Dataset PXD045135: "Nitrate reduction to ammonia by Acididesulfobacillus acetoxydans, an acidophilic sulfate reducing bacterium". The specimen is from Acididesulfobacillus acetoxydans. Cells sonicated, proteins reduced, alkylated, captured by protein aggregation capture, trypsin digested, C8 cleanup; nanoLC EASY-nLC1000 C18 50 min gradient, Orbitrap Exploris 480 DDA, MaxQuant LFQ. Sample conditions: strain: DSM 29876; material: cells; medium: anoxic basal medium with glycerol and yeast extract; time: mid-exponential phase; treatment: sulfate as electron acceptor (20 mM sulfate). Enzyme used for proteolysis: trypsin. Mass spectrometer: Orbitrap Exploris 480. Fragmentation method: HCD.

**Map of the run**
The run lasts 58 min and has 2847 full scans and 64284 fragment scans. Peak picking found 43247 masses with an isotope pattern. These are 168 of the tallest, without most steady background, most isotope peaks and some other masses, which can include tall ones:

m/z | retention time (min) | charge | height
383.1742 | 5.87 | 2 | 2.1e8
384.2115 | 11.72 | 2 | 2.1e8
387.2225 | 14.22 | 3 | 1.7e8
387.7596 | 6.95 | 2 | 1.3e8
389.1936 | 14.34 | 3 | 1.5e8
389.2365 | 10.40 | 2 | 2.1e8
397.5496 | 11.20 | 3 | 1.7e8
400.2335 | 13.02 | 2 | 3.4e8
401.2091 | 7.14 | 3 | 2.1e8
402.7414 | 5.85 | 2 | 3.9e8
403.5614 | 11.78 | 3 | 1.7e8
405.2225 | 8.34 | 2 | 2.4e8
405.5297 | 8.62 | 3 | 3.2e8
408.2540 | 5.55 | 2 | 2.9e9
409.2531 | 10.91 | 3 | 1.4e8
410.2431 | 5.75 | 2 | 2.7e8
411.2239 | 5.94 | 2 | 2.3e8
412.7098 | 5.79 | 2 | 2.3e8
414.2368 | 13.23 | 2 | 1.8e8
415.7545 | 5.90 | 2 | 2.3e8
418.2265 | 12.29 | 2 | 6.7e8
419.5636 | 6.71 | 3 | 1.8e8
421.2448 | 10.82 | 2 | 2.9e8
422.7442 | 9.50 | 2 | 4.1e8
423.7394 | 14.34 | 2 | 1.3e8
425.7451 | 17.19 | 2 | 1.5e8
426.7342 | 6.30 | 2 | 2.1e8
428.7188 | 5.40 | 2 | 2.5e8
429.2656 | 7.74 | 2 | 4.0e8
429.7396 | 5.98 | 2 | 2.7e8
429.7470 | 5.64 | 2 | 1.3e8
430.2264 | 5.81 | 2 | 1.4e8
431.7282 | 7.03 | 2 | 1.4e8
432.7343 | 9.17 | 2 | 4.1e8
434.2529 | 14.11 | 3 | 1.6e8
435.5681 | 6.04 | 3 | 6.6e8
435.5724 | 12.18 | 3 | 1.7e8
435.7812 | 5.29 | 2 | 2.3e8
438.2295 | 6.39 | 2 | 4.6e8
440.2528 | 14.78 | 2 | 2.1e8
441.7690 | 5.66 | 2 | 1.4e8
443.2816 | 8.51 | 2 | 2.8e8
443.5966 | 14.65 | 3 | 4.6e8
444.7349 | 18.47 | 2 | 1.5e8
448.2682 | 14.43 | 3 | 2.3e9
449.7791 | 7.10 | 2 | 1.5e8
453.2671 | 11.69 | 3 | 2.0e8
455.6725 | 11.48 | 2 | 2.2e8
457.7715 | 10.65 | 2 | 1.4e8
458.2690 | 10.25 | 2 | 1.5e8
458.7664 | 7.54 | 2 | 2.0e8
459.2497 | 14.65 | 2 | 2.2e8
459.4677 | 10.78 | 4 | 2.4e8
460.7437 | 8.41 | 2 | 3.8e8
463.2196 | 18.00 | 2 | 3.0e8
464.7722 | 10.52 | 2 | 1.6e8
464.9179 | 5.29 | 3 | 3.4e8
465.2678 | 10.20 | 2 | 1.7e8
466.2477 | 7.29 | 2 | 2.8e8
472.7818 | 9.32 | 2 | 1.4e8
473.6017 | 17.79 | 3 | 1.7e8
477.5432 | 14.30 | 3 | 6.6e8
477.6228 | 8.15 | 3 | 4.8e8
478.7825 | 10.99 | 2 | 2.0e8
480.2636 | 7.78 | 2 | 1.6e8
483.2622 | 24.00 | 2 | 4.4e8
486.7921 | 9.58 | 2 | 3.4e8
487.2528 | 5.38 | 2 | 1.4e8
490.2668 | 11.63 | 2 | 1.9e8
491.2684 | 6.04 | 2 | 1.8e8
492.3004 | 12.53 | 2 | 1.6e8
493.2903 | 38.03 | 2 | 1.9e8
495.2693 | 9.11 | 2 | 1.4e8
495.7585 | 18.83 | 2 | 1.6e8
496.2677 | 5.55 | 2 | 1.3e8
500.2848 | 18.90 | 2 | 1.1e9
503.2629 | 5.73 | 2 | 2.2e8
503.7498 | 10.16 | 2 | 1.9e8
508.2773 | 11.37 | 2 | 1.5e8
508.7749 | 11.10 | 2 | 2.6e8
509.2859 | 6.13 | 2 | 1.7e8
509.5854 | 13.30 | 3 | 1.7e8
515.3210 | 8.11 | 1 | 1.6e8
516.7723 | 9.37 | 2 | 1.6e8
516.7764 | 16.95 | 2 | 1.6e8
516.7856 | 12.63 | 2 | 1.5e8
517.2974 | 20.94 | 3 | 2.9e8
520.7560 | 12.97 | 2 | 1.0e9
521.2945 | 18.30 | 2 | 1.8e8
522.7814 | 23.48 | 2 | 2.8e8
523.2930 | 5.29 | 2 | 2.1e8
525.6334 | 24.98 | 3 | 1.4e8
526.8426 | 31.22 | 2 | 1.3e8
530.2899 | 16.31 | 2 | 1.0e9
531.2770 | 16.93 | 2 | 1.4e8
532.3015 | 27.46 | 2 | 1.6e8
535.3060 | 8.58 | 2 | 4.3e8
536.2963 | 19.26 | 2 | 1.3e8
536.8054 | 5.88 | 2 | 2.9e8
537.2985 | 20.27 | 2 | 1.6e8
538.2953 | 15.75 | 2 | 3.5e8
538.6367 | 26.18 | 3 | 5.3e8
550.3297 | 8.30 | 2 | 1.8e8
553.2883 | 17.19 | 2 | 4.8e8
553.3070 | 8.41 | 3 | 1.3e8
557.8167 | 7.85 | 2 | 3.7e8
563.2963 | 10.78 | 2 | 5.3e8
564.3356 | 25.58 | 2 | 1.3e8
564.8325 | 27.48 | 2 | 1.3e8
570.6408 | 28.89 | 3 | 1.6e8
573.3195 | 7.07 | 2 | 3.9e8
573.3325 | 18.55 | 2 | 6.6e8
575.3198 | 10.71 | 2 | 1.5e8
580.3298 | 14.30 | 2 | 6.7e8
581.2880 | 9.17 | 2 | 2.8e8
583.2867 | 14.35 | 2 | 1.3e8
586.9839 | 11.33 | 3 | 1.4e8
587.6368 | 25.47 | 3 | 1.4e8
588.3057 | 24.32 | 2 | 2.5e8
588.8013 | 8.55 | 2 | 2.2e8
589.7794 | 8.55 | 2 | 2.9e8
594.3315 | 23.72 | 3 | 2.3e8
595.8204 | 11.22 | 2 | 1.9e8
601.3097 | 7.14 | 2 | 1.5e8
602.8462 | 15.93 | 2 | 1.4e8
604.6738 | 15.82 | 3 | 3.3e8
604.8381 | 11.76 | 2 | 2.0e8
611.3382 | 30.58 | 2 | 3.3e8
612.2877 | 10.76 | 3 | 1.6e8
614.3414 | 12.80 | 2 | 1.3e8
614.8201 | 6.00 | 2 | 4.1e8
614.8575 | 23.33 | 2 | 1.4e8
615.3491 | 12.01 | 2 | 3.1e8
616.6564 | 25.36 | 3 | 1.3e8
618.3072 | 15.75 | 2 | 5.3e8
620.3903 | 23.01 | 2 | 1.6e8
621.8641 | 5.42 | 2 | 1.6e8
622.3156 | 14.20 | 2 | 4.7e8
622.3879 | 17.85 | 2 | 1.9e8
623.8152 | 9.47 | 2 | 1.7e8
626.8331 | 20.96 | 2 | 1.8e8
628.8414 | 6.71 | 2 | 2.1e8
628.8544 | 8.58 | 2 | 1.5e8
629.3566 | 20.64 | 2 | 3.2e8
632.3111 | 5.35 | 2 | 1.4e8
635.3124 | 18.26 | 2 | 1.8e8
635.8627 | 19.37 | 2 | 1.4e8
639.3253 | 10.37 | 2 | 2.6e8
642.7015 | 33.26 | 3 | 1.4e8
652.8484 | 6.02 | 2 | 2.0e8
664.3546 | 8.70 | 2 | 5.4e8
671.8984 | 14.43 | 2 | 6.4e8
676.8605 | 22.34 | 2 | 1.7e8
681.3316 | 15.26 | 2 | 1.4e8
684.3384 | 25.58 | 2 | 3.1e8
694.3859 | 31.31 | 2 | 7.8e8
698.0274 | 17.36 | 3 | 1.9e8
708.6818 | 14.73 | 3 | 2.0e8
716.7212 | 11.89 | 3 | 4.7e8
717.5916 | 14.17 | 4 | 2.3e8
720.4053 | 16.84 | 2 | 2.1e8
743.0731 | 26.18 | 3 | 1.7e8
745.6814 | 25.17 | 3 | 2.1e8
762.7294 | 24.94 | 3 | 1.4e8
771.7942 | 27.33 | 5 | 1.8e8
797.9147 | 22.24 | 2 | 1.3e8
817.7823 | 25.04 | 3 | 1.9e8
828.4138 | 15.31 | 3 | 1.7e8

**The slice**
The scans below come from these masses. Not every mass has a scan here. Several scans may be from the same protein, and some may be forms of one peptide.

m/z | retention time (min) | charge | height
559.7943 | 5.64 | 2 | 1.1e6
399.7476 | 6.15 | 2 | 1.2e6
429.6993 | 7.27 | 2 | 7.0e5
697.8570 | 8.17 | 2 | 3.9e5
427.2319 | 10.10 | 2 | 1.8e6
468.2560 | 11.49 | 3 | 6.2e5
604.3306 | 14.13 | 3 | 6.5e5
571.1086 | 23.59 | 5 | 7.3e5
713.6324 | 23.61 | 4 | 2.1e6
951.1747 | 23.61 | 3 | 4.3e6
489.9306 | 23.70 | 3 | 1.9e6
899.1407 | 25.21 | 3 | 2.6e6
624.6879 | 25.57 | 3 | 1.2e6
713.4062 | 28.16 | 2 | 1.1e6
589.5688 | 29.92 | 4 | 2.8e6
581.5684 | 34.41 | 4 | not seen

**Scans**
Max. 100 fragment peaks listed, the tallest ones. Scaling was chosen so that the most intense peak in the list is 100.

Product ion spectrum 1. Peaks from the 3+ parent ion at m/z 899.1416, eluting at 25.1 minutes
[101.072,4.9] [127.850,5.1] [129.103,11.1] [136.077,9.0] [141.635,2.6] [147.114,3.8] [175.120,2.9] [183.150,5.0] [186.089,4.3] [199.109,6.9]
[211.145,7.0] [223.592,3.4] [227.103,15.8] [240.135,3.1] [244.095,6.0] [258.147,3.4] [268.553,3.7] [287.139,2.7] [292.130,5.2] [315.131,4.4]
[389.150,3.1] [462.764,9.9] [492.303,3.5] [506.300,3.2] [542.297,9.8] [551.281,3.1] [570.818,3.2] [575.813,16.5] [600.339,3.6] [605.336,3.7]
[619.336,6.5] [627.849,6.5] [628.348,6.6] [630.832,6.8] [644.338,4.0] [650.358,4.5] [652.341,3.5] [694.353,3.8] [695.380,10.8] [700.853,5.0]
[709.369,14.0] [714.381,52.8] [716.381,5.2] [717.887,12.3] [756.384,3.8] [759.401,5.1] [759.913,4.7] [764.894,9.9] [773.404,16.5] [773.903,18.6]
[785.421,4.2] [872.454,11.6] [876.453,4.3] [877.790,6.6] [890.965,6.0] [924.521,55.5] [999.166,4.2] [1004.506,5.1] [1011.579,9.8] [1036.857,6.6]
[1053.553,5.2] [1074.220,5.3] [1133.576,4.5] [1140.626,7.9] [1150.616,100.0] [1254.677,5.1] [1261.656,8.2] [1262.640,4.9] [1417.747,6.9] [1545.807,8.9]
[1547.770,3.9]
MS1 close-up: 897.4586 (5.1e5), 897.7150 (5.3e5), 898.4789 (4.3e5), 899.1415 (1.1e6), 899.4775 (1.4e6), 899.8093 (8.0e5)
Best hit: ANEKVKDIIENYQPEPLPQDVQK
Confidence: 99%
Next best: none in contention
What each peak is: 101.072 = immonium Q, 129.103 = y1-H2O, 136.077 = immonium Y, 147.114 = y1, 183.150 = int(PL-CO), 186.089 = b2, 199.109 = int(PE-CO), 211.145 = int(PL), 227.103 = int(PE), 244.095 = int(NE), 258.147 = y2-NH3, 287.139 = a3, 292.130 = int(YQ), 315.131 = b3, 462.764 = y8++, 506.300 = b9++, 542.297 = b5, 570.818 = b10++, 575.813 = y10++, 619.336 = b11-NH3++, 627.849 = b11++, 628.348 = b11++ 13C, 630.832 = y11-H2O++, 650.358 = int(PLPQDV), 700.853 = b12-NH3++, 709.369 = b12++, 714.381 = y6, 764.894 = b13-NH3++, 773.404 = b13++, 773.903 = b13++ 13C, 785.421 = b7, 924.521 = y8, 1004.506 = y17-H2O++, 1011.579 = b9, 1053.553 = y9, 1133.576 = y10-NH3, 1140.626 = b10, 1150.616 = y10, 1254.677 = b11, 1261.656 = y11-NH3, 1417.747 = b12, 1545.807 = b13

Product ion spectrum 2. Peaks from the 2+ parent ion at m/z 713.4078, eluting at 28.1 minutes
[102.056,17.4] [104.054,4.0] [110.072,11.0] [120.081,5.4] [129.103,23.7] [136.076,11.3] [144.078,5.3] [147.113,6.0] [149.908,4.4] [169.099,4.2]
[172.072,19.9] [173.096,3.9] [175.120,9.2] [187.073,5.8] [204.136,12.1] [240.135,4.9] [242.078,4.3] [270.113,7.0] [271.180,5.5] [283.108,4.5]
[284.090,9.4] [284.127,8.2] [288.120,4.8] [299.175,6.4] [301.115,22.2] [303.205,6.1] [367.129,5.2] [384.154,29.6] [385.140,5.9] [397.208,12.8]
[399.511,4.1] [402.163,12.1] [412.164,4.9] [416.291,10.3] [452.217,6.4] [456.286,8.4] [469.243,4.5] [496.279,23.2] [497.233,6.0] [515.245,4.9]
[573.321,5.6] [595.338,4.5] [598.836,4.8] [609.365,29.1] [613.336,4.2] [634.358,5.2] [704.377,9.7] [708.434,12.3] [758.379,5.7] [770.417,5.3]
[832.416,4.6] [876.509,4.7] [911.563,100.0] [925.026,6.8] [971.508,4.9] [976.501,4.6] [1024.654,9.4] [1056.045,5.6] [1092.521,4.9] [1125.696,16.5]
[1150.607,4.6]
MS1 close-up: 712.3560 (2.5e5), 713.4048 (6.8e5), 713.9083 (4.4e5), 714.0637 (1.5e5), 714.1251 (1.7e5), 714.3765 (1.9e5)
Best hit: NGETLPADIVIVGK
Confidence: 99%
Next best: none in contention
What each peak is: 102.056 = immonium E, 129.103 = y1-H2O, 144.078 = a2, 147.113 = y1, 169.099 = int(PA), 172.072 = b2, 187.073 = int(GE), 204.136 = y2, 270.113 = int(GET-H2O), 283.108 = b3-H2O, 284.090 = b3-NH3, 284.127 = int(PAD), 288.120 = int(GET), 301.115 = b3, 303.205 = y3, 384.154 = b4-H2O, 385.140 = b4-NH3, 397.208 = int(LPAD), 402.163 = b4, 416.291 = y4, 456.286 = y9++, 496.279 = int(PADIV), 497.233 = b5-H2O, 515.245 = b5, 609.365 = int(PADIVI), 911.563 = y9, 1024.654 = y10, 1125.696 = y11

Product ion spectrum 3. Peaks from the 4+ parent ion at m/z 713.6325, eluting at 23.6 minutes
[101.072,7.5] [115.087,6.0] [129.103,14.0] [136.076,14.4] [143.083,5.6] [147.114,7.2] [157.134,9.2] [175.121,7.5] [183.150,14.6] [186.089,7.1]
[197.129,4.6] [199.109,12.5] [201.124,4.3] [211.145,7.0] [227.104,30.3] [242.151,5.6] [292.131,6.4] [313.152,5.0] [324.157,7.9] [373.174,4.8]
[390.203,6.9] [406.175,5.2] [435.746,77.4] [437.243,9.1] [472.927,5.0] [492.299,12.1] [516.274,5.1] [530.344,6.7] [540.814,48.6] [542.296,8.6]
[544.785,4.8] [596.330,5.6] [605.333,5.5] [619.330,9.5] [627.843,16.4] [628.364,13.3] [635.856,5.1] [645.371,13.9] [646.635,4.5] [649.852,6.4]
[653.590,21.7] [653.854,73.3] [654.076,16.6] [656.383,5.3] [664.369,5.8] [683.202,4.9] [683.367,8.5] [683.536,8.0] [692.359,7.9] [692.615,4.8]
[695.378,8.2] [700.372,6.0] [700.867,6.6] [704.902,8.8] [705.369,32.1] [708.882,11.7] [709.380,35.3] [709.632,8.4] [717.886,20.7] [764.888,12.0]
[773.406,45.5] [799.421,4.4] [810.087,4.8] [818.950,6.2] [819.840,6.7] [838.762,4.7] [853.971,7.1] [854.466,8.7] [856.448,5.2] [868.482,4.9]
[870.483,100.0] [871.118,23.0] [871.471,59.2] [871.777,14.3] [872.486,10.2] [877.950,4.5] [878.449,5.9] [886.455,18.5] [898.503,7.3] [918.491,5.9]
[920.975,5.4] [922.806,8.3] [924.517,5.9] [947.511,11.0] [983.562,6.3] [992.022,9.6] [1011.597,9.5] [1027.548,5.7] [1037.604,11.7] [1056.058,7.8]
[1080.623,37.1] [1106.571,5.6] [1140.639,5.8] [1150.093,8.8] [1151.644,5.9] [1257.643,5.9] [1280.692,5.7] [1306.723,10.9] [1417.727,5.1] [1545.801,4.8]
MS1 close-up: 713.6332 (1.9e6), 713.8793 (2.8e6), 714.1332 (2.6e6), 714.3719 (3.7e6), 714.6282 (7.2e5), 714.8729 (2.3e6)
Against scan 1, the neutral mass is about 156.10 Da heavier. The peaks in common include scan 1's b5, b9, b10, b11++, b12, b12++, b13 and b13++. Shifted by that mass, divided by the ion's charge: scan 1's y6 to 870.483 (y7 here), y8 to 1080.623 (y9 here), y8++ to 540.814 (y9++ here), y10 to 1306.723 (y11 here), y10++ to 653.854 (y11++ here).
Best hit: ANEKVKDIIENYQPEPLPQDVQKR
Confidence: 99%
Next best: none in contention
What each peak is: 101.072 = immonium Q, 136.076 = immonium Y, 175.121 = y1, 183.150 = int(PL-CO), 186.089 = b2, 199.109 = int(PE-CO), 211.145 = int(PL), 227.104 = int(PE), 292.131 = int(YQ), 324.157 = int(PEP), 406.175 = int(NYQ), 435.746 = y7++, 437.243 = int(PEPL), 530.344 = y4, 540.814 = y9++, 542.296 = b5, 596.330 = y10-H2O++, 605.333 = y10++, 619.330 = b11-NH3++, 627.843 = b11++, 645.371 = y5, 653.854 = y11++, 700.372 = b12-H2O++, 700.867 = b12-NH3++, 708.882 = y12-H2O++, 709.380 = b12++, 717.886 = y12++, 764.888 = b13-NH3++, 773.406 = b13++, 799.421 = y13++, 856.448 = y14++, 870.483 = y7, 877.950 = b15-NH3++, 878.449 = b15-NH3++ 13C, 886.455 = b15++, 898.503 = b8, 920.975 = y15++, 983.562 = y8, 1011.597 = b9, 1080.623 = y9, 1140.639 = b10, 1306.723 = y11, 1417.727 = b12, 1545.801 = b13

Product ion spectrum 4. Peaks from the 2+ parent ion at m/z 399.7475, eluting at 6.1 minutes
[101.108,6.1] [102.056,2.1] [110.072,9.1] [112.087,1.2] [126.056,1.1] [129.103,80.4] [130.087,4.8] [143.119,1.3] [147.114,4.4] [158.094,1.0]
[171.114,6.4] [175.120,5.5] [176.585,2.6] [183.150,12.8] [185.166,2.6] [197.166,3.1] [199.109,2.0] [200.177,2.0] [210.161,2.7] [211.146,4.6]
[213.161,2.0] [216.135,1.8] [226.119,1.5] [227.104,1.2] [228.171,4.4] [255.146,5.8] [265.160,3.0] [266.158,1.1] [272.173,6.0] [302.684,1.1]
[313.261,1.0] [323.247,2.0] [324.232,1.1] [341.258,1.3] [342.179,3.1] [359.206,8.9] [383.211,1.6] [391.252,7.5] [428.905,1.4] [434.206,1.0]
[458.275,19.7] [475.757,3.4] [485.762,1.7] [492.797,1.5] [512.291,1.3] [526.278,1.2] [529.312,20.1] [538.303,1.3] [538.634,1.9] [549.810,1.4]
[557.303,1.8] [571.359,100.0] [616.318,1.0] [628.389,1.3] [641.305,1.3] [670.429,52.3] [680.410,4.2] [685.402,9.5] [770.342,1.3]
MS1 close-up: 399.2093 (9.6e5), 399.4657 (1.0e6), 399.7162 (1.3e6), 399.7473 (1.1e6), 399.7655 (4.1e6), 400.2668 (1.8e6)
Best hit: IGVPERK
Confidence: 90%
Next best: none in contention
What each peak is: 101.108 = immonium K, 102.056 = immonium E, 112.087 = immonium R-NH3, 129.103 = y1-H2O, 130.087 = y1-NH3, 143.119 = a2, 147.114 = y1, 171.114 = b2, 265.160 = y4++, 512.291 = y4-NH3, 529.312 = y4, 685.402 = y6
Probably mixed in: KVLVSPR/2 at m/z 399.77, with 175.120 = y1, 228.171 = b2, 272.173 = y2, 341.258 = b3, 359.206 = y3, 458.275 = y4, 571.359 = y5, 670.429 = y6

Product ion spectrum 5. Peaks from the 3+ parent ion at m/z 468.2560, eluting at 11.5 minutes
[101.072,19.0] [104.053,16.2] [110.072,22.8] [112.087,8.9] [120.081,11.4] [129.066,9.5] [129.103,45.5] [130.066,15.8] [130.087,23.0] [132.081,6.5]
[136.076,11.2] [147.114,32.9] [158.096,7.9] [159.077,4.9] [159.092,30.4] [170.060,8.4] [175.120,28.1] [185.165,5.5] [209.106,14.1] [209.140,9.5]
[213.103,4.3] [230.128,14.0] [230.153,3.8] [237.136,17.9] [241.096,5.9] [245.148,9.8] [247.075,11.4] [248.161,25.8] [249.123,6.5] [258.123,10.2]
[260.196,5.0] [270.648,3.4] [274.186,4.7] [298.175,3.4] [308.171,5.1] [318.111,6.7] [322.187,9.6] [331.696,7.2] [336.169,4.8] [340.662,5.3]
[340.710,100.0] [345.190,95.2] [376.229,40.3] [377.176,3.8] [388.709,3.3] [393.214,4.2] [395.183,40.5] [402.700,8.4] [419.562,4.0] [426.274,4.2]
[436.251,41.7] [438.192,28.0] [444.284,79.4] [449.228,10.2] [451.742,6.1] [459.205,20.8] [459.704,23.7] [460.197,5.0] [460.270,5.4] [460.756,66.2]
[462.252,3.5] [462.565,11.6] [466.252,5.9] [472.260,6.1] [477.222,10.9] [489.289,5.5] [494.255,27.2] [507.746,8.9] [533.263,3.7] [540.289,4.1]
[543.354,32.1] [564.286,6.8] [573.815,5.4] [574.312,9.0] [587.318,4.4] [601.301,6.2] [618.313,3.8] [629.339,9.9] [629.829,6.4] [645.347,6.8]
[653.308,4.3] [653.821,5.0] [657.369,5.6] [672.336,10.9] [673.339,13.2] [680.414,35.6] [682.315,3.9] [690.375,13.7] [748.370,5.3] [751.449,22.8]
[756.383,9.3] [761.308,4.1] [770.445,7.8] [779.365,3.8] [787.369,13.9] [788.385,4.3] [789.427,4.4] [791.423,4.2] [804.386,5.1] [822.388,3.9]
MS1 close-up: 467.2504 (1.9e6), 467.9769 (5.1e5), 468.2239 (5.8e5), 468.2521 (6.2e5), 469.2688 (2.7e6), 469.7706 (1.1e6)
Best hit: GAQGGYVLGREPAK
Confidence: 90%
Next best: none in contention
What each peak is: 101.072 = a2, 112.087 = immonium R-NH3, 129.066 = b2, 129.103 = y1-H2O, 130.087 = y1-NH3, 136.076 = immonium Y, 147.114 = y1, 298.175 = y3-NH3, 462.252 = p-H2O+++, 573.815 = y11++, 629.339 = y12-NH3++, 657.369 = y6, 770.445 = y7

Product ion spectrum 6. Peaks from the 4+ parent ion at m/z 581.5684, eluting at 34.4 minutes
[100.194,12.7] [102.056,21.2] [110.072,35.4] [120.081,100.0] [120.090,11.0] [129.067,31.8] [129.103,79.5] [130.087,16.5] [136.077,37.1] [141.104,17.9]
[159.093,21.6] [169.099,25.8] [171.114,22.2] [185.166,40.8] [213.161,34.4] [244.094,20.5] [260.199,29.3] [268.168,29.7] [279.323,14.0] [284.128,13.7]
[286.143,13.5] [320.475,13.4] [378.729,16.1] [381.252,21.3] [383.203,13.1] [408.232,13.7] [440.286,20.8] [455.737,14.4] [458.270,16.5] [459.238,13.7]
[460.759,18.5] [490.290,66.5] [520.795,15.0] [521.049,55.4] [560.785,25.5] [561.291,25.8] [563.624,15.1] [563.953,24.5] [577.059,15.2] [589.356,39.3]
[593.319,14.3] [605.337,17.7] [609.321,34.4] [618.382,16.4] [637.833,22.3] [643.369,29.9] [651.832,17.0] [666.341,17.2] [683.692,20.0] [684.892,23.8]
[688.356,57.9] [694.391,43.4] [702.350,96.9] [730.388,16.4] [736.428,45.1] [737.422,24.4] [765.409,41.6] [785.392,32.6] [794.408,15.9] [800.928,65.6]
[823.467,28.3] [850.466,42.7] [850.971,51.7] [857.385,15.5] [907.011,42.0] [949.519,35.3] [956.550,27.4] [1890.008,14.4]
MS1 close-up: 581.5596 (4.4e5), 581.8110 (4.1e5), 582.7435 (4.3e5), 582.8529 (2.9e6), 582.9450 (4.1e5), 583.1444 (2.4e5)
Best hit: AGDPAVLVASAAKAESELGWRPK
Confidence: 90%
Next best: none in contention
What each peak is: 102.056 = immonium E, 129.067 = b2, 129.103 = y1-H2O, 130.087 = y1-NH3, 159.093 = immonium W, 244.094 = b3, 378.729 = y6++, 520.795 = y20++++, 577.059 = p-H2O++++, 643.369 = y5, 765.409 = y14++, 800.928 = y15++, 850.466 = y16++, 850.971 = y16++ 13C, 907.011 = y17++, 956.550 = y18++
Probably mixed in: TPKLDELEHGPWPSFVTEIK/4 at m/z 581.56, with 260.199 = y2, 440.286 = b4, 490.290 = y4, 589.356 = y5, 736.428 = y6

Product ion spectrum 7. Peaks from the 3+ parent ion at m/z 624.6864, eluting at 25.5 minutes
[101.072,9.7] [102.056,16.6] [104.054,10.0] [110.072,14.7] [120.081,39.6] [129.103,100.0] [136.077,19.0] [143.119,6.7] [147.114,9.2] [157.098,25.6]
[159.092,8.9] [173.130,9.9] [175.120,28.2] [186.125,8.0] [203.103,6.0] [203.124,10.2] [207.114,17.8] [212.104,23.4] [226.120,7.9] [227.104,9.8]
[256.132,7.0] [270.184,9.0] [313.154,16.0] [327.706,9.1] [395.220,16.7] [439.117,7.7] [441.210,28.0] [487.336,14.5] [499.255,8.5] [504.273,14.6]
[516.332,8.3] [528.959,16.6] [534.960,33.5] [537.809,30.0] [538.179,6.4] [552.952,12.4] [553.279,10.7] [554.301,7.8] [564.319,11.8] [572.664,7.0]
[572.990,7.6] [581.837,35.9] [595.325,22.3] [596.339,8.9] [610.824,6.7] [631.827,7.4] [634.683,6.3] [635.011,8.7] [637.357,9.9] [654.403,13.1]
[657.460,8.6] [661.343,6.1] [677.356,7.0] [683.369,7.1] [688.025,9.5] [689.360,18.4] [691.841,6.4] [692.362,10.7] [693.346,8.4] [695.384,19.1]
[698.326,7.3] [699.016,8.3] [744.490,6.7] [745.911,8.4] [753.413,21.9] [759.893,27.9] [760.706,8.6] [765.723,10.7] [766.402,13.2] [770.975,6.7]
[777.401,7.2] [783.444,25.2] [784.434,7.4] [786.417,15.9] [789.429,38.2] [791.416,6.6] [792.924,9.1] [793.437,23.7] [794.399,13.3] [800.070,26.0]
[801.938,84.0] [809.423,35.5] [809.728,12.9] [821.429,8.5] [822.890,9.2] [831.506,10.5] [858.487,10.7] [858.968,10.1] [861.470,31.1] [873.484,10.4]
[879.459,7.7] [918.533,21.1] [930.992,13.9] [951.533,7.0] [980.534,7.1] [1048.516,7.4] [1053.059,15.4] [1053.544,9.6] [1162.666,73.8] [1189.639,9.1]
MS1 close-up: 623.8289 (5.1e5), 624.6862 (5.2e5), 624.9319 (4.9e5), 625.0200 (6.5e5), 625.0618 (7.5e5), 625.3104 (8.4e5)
Best hit: GVLPNTQPFSSSGLAIRK
Confidence: 90%
Next best: none in contention
What each peak is: 101.072 = immonium Q, 120.081 = immonium F, 129.103 = a2, 147.114 = y1, 157.098 = b2, 270.184 = b3, 313.154 = int(PNT), 441.210 = int(PNTQ), 487.336 = y4, 534.960 = y15+++, 564.319 = b6-H2O, 581.837 = y11++, 637.357 = y12-NH3++, 753.413 = y14++, 789.429 = b8-H2O, 792.924 = y15-H2O++, 801.938 = y15++, 831.506 = y8, 858.487 = y16++, 918.533 = y9, 1162.666 = y11

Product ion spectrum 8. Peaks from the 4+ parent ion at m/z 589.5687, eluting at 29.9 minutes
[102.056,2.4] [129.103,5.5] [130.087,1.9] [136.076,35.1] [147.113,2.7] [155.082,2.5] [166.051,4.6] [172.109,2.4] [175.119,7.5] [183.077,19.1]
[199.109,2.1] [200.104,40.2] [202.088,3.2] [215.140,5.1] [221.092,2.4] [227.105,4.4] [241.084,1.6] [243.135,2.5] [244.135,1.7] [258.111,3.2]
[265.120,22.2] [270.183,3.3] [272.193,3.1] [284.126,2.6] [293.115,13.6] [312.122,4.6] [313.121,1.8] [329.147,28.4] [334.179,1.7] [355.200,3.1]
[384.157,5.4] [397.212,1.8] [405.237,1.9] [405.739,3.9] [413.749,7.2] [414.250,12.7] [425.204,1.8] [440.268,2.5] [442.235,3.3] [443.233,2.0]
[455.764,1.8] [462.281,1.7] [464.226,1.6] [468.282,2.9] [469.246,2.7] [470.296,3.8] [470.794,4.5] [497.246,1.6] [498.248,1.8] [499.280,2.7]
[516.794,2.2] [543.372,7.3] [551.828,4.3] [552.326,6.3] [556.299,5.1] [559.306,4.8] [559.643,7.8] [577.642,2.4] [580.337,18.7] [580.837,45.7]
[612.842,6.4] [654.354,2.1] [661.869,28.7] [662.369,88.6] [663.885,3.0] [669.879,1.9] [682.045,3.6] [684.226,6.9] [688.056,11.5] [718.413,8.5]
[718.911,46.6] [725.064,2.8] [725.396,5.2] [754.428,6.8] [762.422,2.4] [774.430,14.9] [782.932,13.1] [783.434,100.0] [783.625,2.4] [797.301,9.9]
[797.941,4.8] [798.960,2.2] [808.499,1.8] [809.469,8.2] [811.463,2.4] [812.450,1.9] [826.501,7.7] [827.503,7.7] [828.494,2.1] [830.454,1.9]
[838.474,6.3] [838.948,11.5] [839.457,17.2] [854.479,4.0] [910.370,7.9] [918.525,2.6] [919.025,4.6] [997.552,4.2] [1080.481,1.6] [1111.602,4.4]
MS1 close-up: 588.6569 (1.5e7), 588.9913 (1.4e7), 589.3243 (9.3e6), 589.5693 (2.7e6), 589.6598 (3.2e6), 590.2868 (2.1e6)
Best hit: unidentified

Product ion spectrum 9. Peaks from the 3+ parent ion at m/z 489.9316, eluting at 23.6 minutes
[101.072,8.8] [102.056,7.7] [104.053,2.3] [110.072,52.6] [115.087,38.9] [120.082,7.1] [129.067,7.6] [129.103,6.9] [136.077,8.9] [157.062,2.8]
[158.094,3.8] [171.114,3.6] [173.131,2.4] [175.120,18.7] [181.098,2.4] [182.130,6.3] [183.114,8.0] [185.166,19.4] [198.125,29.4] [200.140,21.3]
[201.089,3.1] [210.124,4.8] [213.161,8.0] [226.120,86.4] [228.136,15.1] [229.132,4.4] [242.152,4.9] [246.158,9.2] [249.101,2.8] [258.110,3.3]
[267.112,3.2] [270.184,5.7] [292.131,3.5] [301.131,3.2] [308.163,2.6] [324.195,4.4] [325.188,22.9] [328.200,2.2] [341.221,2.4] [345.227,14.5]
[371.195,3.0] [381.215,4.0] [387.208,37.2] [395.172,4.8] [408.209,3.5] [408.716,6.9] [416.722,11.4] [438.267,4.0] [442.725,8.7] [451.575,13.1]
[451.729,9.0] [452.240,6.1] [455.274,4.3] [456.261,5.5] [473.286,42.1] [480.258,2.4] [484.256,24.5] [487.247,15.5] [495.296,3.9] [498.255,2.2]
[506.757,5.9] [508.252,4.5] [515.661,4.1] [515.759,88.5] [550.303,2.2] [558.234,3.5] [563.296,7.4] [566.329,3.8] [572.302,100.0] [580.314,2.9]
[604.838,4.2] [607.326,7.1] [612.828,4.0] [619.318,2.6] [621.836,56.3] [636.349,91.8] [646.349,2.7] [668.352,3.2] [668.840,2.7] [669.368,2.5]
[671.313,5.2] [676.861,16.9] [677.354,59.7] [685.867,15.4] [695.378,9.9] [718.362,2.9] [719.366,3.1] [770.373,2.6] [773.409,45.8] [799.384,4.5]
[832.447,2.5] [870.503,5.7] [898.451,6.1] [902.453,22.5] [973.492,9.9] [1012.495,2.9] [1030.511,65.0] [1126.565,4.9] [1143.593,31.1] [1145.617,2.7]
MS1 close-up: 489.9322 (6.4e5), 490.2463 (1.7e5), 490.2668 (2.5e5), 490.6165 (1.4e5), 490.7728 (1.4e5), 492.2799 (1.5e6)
Best hit: LNPIWPNATTQGR
Confidence: 75%
Next best: none in contention
What each peak is: 101.072 = immonium Q, 158.094 = y1-NH3, 175.120 = y1, 200.140 = a2, 210.124 = b2-H2O, 228.136 = b2, 308.163 = b3-NH3, 325.188 = b3, 484.256 = p-NH3+++, 506.757 = y9-H2O++, 515.759 = y9++, 563.296 = y10-H2O++, 572.302 = y10++, 607.326 = b5-NH3, 668.840 = y12-H2O++, 1012.495 = y9-H2O, 1030.511 = y9, 1126.565 = y10-NH3, 1143.593 = y10

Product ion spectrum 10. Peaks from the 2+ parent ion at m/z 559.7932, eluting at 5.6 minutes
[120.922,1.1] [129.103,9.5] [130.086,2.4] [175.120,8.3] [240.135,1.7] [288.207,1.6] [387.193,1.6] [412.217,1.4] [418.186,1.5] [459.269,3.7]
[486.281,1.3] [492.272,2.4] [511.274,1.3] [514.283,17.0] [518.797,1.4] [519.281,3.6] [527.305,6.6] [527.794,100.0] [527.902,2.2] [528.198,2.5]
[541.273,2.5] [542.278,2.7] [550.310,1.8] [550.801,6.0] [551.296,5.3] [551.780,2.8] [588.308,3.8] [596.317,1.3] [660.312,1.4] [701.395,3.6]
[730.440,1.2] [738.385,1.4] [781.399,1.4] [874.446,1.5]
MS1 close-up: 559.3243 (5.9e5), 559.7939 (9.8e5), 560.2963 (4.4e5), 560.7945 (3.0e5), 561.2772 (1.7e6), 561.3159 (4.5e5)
Best hit: M[Oxidation]NRIEGQVR
Confidence: 90%
Next best: none in contention
What each peak is: 175.120 = y1, 418.186 = b3, 459.269 = y4, 486.281 = y8++, 527.794 = p-CH4SO++, 588.308 = y5, 596.317 = b5-CH4SO, 660.312 = b5, 701.395 = y6, 781.399 = b7-CH4SO

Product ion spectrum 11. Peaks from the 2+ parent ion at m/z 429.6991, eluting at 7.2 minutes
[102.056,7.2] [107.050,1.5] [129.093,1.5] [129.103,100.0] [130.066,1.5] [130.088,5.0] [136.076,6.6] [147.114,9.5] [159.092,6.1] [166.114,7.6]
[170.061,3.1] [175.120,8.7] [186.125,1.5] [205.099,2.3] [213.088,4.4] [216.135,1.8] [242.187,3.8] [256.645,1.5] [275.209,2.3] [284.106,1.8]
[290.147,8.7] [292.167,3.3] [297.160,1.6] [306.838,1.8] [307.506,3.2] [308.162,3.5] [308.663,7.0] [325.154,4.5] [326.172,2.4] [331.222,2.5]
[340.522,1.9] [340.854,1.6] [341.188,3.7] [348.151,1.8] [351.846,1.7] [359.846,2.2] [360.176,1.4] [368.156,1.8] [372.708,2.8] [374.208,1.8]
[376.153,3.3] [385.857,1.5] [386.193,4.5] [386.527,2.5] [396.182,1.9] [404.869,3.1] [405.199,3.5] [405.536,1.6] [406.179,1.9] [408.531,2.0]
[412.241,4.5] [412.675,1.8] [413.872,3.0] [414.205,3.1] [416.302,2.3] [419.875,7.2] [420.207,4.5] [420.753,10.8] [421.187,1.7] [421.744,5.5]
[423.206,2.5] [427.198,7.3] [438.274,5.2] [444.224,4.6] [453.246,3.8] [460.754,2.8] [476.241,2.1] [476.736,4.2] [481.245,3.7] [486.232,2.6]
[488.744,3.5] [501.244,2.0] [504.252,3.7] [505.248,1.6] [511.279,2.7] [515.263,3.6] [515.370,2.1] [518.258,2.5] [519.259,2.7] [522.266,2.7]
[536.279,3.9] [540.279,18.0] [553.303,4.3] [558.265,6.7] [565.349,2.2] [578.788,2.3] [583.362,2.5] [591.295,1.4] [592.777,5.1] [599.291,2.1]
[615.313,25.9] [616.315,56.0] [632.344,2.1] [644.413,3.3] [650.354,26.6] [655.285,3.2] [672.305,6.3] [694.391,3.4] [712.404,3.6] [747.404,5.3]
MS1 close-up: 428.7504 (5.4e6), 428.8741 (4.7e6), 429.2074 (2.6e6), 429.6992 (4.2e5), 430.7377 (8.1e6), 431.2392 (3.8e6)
Best hit: WNGGGPRD
Confidence: 90%
Next best: none in contention
What each peak is: 159.092 = immonium W, 284.106 = b2-NH3, 290.147 = y2, 421.187 = p-NH3++, 427.198 = y4-NH3, 444.224 = y4, 501.244 = y5, 558.265 = y6, 655.285 = y7-NH3, 672.305 = y7

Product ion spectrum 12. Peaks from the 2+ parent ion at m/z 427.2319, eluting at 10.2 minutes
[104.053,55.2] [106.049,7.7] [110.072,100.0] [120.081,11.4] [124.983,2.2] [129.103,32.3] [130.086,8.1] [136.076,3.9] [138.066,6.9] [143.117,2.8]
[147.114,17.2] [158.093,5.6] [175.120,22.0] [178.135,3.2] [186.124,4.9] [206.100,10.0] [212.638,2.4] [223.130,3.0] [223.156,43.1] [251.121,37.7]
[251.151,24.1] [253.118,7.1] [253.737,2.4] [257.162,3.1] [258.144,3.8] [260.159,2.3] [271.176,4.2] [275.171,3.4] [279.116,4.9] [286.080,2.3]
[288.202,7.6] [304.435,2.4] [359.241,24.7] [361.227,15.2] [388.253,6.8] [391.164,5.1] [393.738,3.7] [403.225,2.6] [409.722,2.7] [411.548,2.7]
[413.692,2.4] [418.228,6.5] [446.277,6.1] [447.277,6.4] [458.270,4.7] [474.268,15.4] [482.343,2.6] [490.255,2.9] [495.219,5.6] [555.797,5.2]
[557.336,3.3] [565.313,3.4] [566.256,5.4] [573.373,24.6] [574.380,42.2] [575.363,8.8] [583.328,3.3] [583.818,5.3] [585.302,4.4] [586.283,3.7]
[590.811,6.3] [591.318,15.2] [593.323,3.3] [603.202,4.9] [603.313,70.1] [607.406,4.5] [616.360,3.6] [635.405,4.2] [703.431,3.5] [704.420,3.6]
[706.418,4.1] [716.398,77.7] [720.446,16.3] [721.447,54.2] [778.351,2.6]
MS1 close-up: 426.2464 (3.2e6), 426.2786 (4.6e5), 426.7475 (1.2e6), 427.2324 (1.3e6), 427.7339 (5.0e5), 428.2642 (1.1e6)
Best hit: HLEDALR
Confidence: 99%
Next best: none in contention
What each peak is: 110.072 = immonium H, 158.093 = y1-NH3, 175.120 = y1, 223.156 = a2, 251.151 = b2, 271.176 = y2-NH3, 288.202 = y2, 359.241 = y3, 418.228 = p-H2O++, 474.268 = y4, 495.219 = b4, 566.256 = b5, 585.302 = y5-H2O, 586.283 = y5-NH3, 603.313 = y5, 716.398 = y6

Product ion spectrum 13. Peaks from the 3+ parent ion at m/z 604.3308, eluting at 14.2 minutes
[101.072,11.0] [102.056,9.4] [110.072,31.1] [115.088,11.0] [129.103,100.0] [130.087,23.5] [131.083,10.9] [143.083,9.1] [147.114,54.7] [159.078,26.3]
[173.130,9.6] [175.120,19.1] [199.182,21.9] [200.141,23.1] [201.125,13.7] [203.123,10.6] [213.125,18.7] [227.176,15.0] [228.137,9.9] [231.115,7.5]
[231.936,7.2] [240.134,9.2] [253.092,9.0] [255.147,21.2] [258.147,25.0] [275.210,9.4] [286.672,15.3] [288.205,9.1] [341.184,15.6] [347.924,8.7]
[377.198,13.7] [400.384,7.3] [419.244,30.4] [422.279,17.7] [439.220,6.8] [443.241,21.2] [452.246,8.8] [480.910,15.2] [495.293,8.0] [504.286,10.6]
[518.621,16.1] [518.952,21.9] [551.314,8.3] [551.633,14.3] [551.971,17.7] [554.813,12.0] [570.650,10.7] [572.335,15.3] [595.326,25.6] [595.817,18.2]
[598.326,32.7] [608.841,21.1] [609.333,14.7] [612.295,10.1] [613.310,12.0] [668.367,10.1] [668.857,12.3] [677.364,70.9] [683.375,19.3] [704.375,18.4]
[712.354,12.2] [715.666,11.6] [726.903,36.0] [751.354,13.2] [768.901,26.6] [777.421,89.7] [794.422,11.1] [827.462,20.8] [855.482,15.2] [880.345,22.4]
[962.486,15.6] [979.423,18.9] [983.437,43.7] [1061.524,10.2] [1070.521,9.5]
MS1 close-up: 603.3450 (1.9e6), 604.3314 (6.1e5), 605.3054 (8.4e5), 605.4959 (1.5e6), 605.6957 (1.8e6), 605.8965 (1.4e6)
Best hit: TGVTVHDEEARDILKK
Confidence: 99%
Next best: none in contention
What each peak is: 102.056 = immonium E, 110.072 = immonium H, 129.103 = y1-H2O, 130.087 = y1-NH3, 131.083 = a2, 147.114 = y1, 159.078 = b2, 240.134 = b3-H2O, 258.147 = b3, 275.210 = y2, 341.184 = b4-H2O, 422.279 = y7++, 518.621 = y13+++, 518.952 = y13+++ 13C, 551.314 = y9++, 570.650 = y15+++, 595.326 = b6, 598.326 = p-H2O+++, 608.841 = y10++, 668.367 = y11-H2O++, 668.857 = y11-NH3++, 677.364 = y11++, 712.354 = b13++, 726.903 = y12++, 768.901 = b14++, 777.421 = y13++, 855.482 = y15++

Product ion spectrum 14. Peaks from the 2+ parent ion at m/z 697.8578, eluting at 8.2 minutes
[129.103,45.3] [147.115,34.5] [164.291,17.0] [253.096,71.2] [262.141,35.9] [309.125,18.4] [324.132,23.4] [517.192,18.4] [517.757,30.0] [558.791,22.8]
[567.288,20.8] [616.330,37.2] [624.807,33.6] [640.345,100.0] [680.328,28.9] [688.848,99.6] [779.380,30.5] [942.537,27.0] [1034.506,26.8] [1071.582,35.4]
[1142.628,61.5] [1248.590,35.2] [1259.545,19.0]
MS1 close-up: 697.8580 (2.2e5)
Best hit: DHAEGRLPGTVDK
Confidence: 99%
Next best: none in contention
What each peak is: 129.103 = y1-H2O, 147.115 = y1, 253.096 = b2, 262.141 = y2, 324.132 = b3, 517.757 = b10++, 567.288 = b11++, 616.330 = y6, 624.807 = b12++, 640.345 = y12++, 688.848 = p-H2O++, 779.380 = b7, 942.537 = y9, 1034.506 = b10, 1071.582 = y10, 1142.628 = y11, 1248.590 = b12

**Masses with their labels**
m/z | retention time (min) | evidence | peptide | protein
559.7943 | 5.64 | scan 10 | M[Oxidation]NRIEGQVR | Metal-sensitive transcriptional repressor (A0A8S0WM96)
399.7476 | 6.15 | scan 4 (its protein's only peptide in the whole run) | IGVPERK | glgB (rests on one peptide)
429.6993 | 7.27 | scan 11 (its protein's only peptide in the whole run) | WNGGGPRD | ubiX (rests on one peptide)
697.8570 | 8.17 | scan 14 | DHAEGRLPGTVDK | non-specific protein-tyrosine kinase (A0A8S0X7B2)
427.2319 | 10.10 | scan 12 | HLEDALR | NADH-dependent phenylglyoxylate dehydrogenase subunit epsilon (A0A8S0W288)
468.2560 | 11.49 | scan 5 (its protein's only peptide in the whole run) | GAQGGYVLGREPAK | HTH-type transcriptional regulator CymR (A0A8S0VX38) (rests on one peptide)
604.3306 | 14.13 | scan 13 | TGVTVHDEEARDILKK | Trimethylamine methyltransferase MttB (A0A8S0Y2C3)
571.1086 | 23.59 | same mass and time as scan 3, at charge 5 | ANEKVKDIIENYQPEPLPQDVQKR | Trimethylamine methyltransferase MttB (A0A8S0Y2C3)
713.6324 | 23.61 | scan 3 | ANEKVKDIIENYQPEPLPQDVQKR | Trimethylamine methyltransferase MttB (A0A8S0Y2C3)
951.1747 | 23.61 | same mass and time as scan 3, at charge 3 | ANEKVKDIIENYQPEPLPQDVQKR | Trimethylamine methyltransferase MttB (A0A8S0Y2C3)
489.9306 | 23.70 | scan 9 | LNPIWPNATTQGR (uncertain) | NADH-dependent phenylglyoxylate dehydrogenase subunit epsilon (A0A8S0W288), if the peptide is right
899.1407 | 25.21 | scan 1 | ANEKVKDIIENYQPEPLPQDVQK | Trimethylamine methyltransferase MttB (A0A8S0Y2C3)
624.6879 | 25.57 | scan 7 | GVLPNTQPFSSSGLAIRK | NADH-dependent phenylglyoxylate dehydrogenase subunit epsilon (A0A8S0W288)
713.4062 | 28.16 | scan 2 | NGETLPADIVIVGK | NADH-dependent phenylglyoxylate dehydrogenase subunit epsilon (A0A8S0W288)
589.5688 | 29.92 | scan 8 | unknown | -
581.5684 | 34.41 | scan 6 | AGDPAVLVASAAKAESELGWRPK | UDP-glucose 4-epimerase (A0A8S0W821)

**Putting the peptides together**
- Scans 1, 3 and 13: 3 peptides of Trimethylamine methyltransferase MttB (DEACI_1268, A0A8S0Y2C3). These scans cover residues 37-52 and 449-472 of its 485 residues.
- Scans 2, 7 and 12: 3 peptides of NADH-dependent phenylglyoxylate dehydrogenase subunit epsilon (DEACI_1091, A0A8S0W288). These scans cover residues 127-133 and 222-253 of its 410 residues. Scan 9 may belong here too.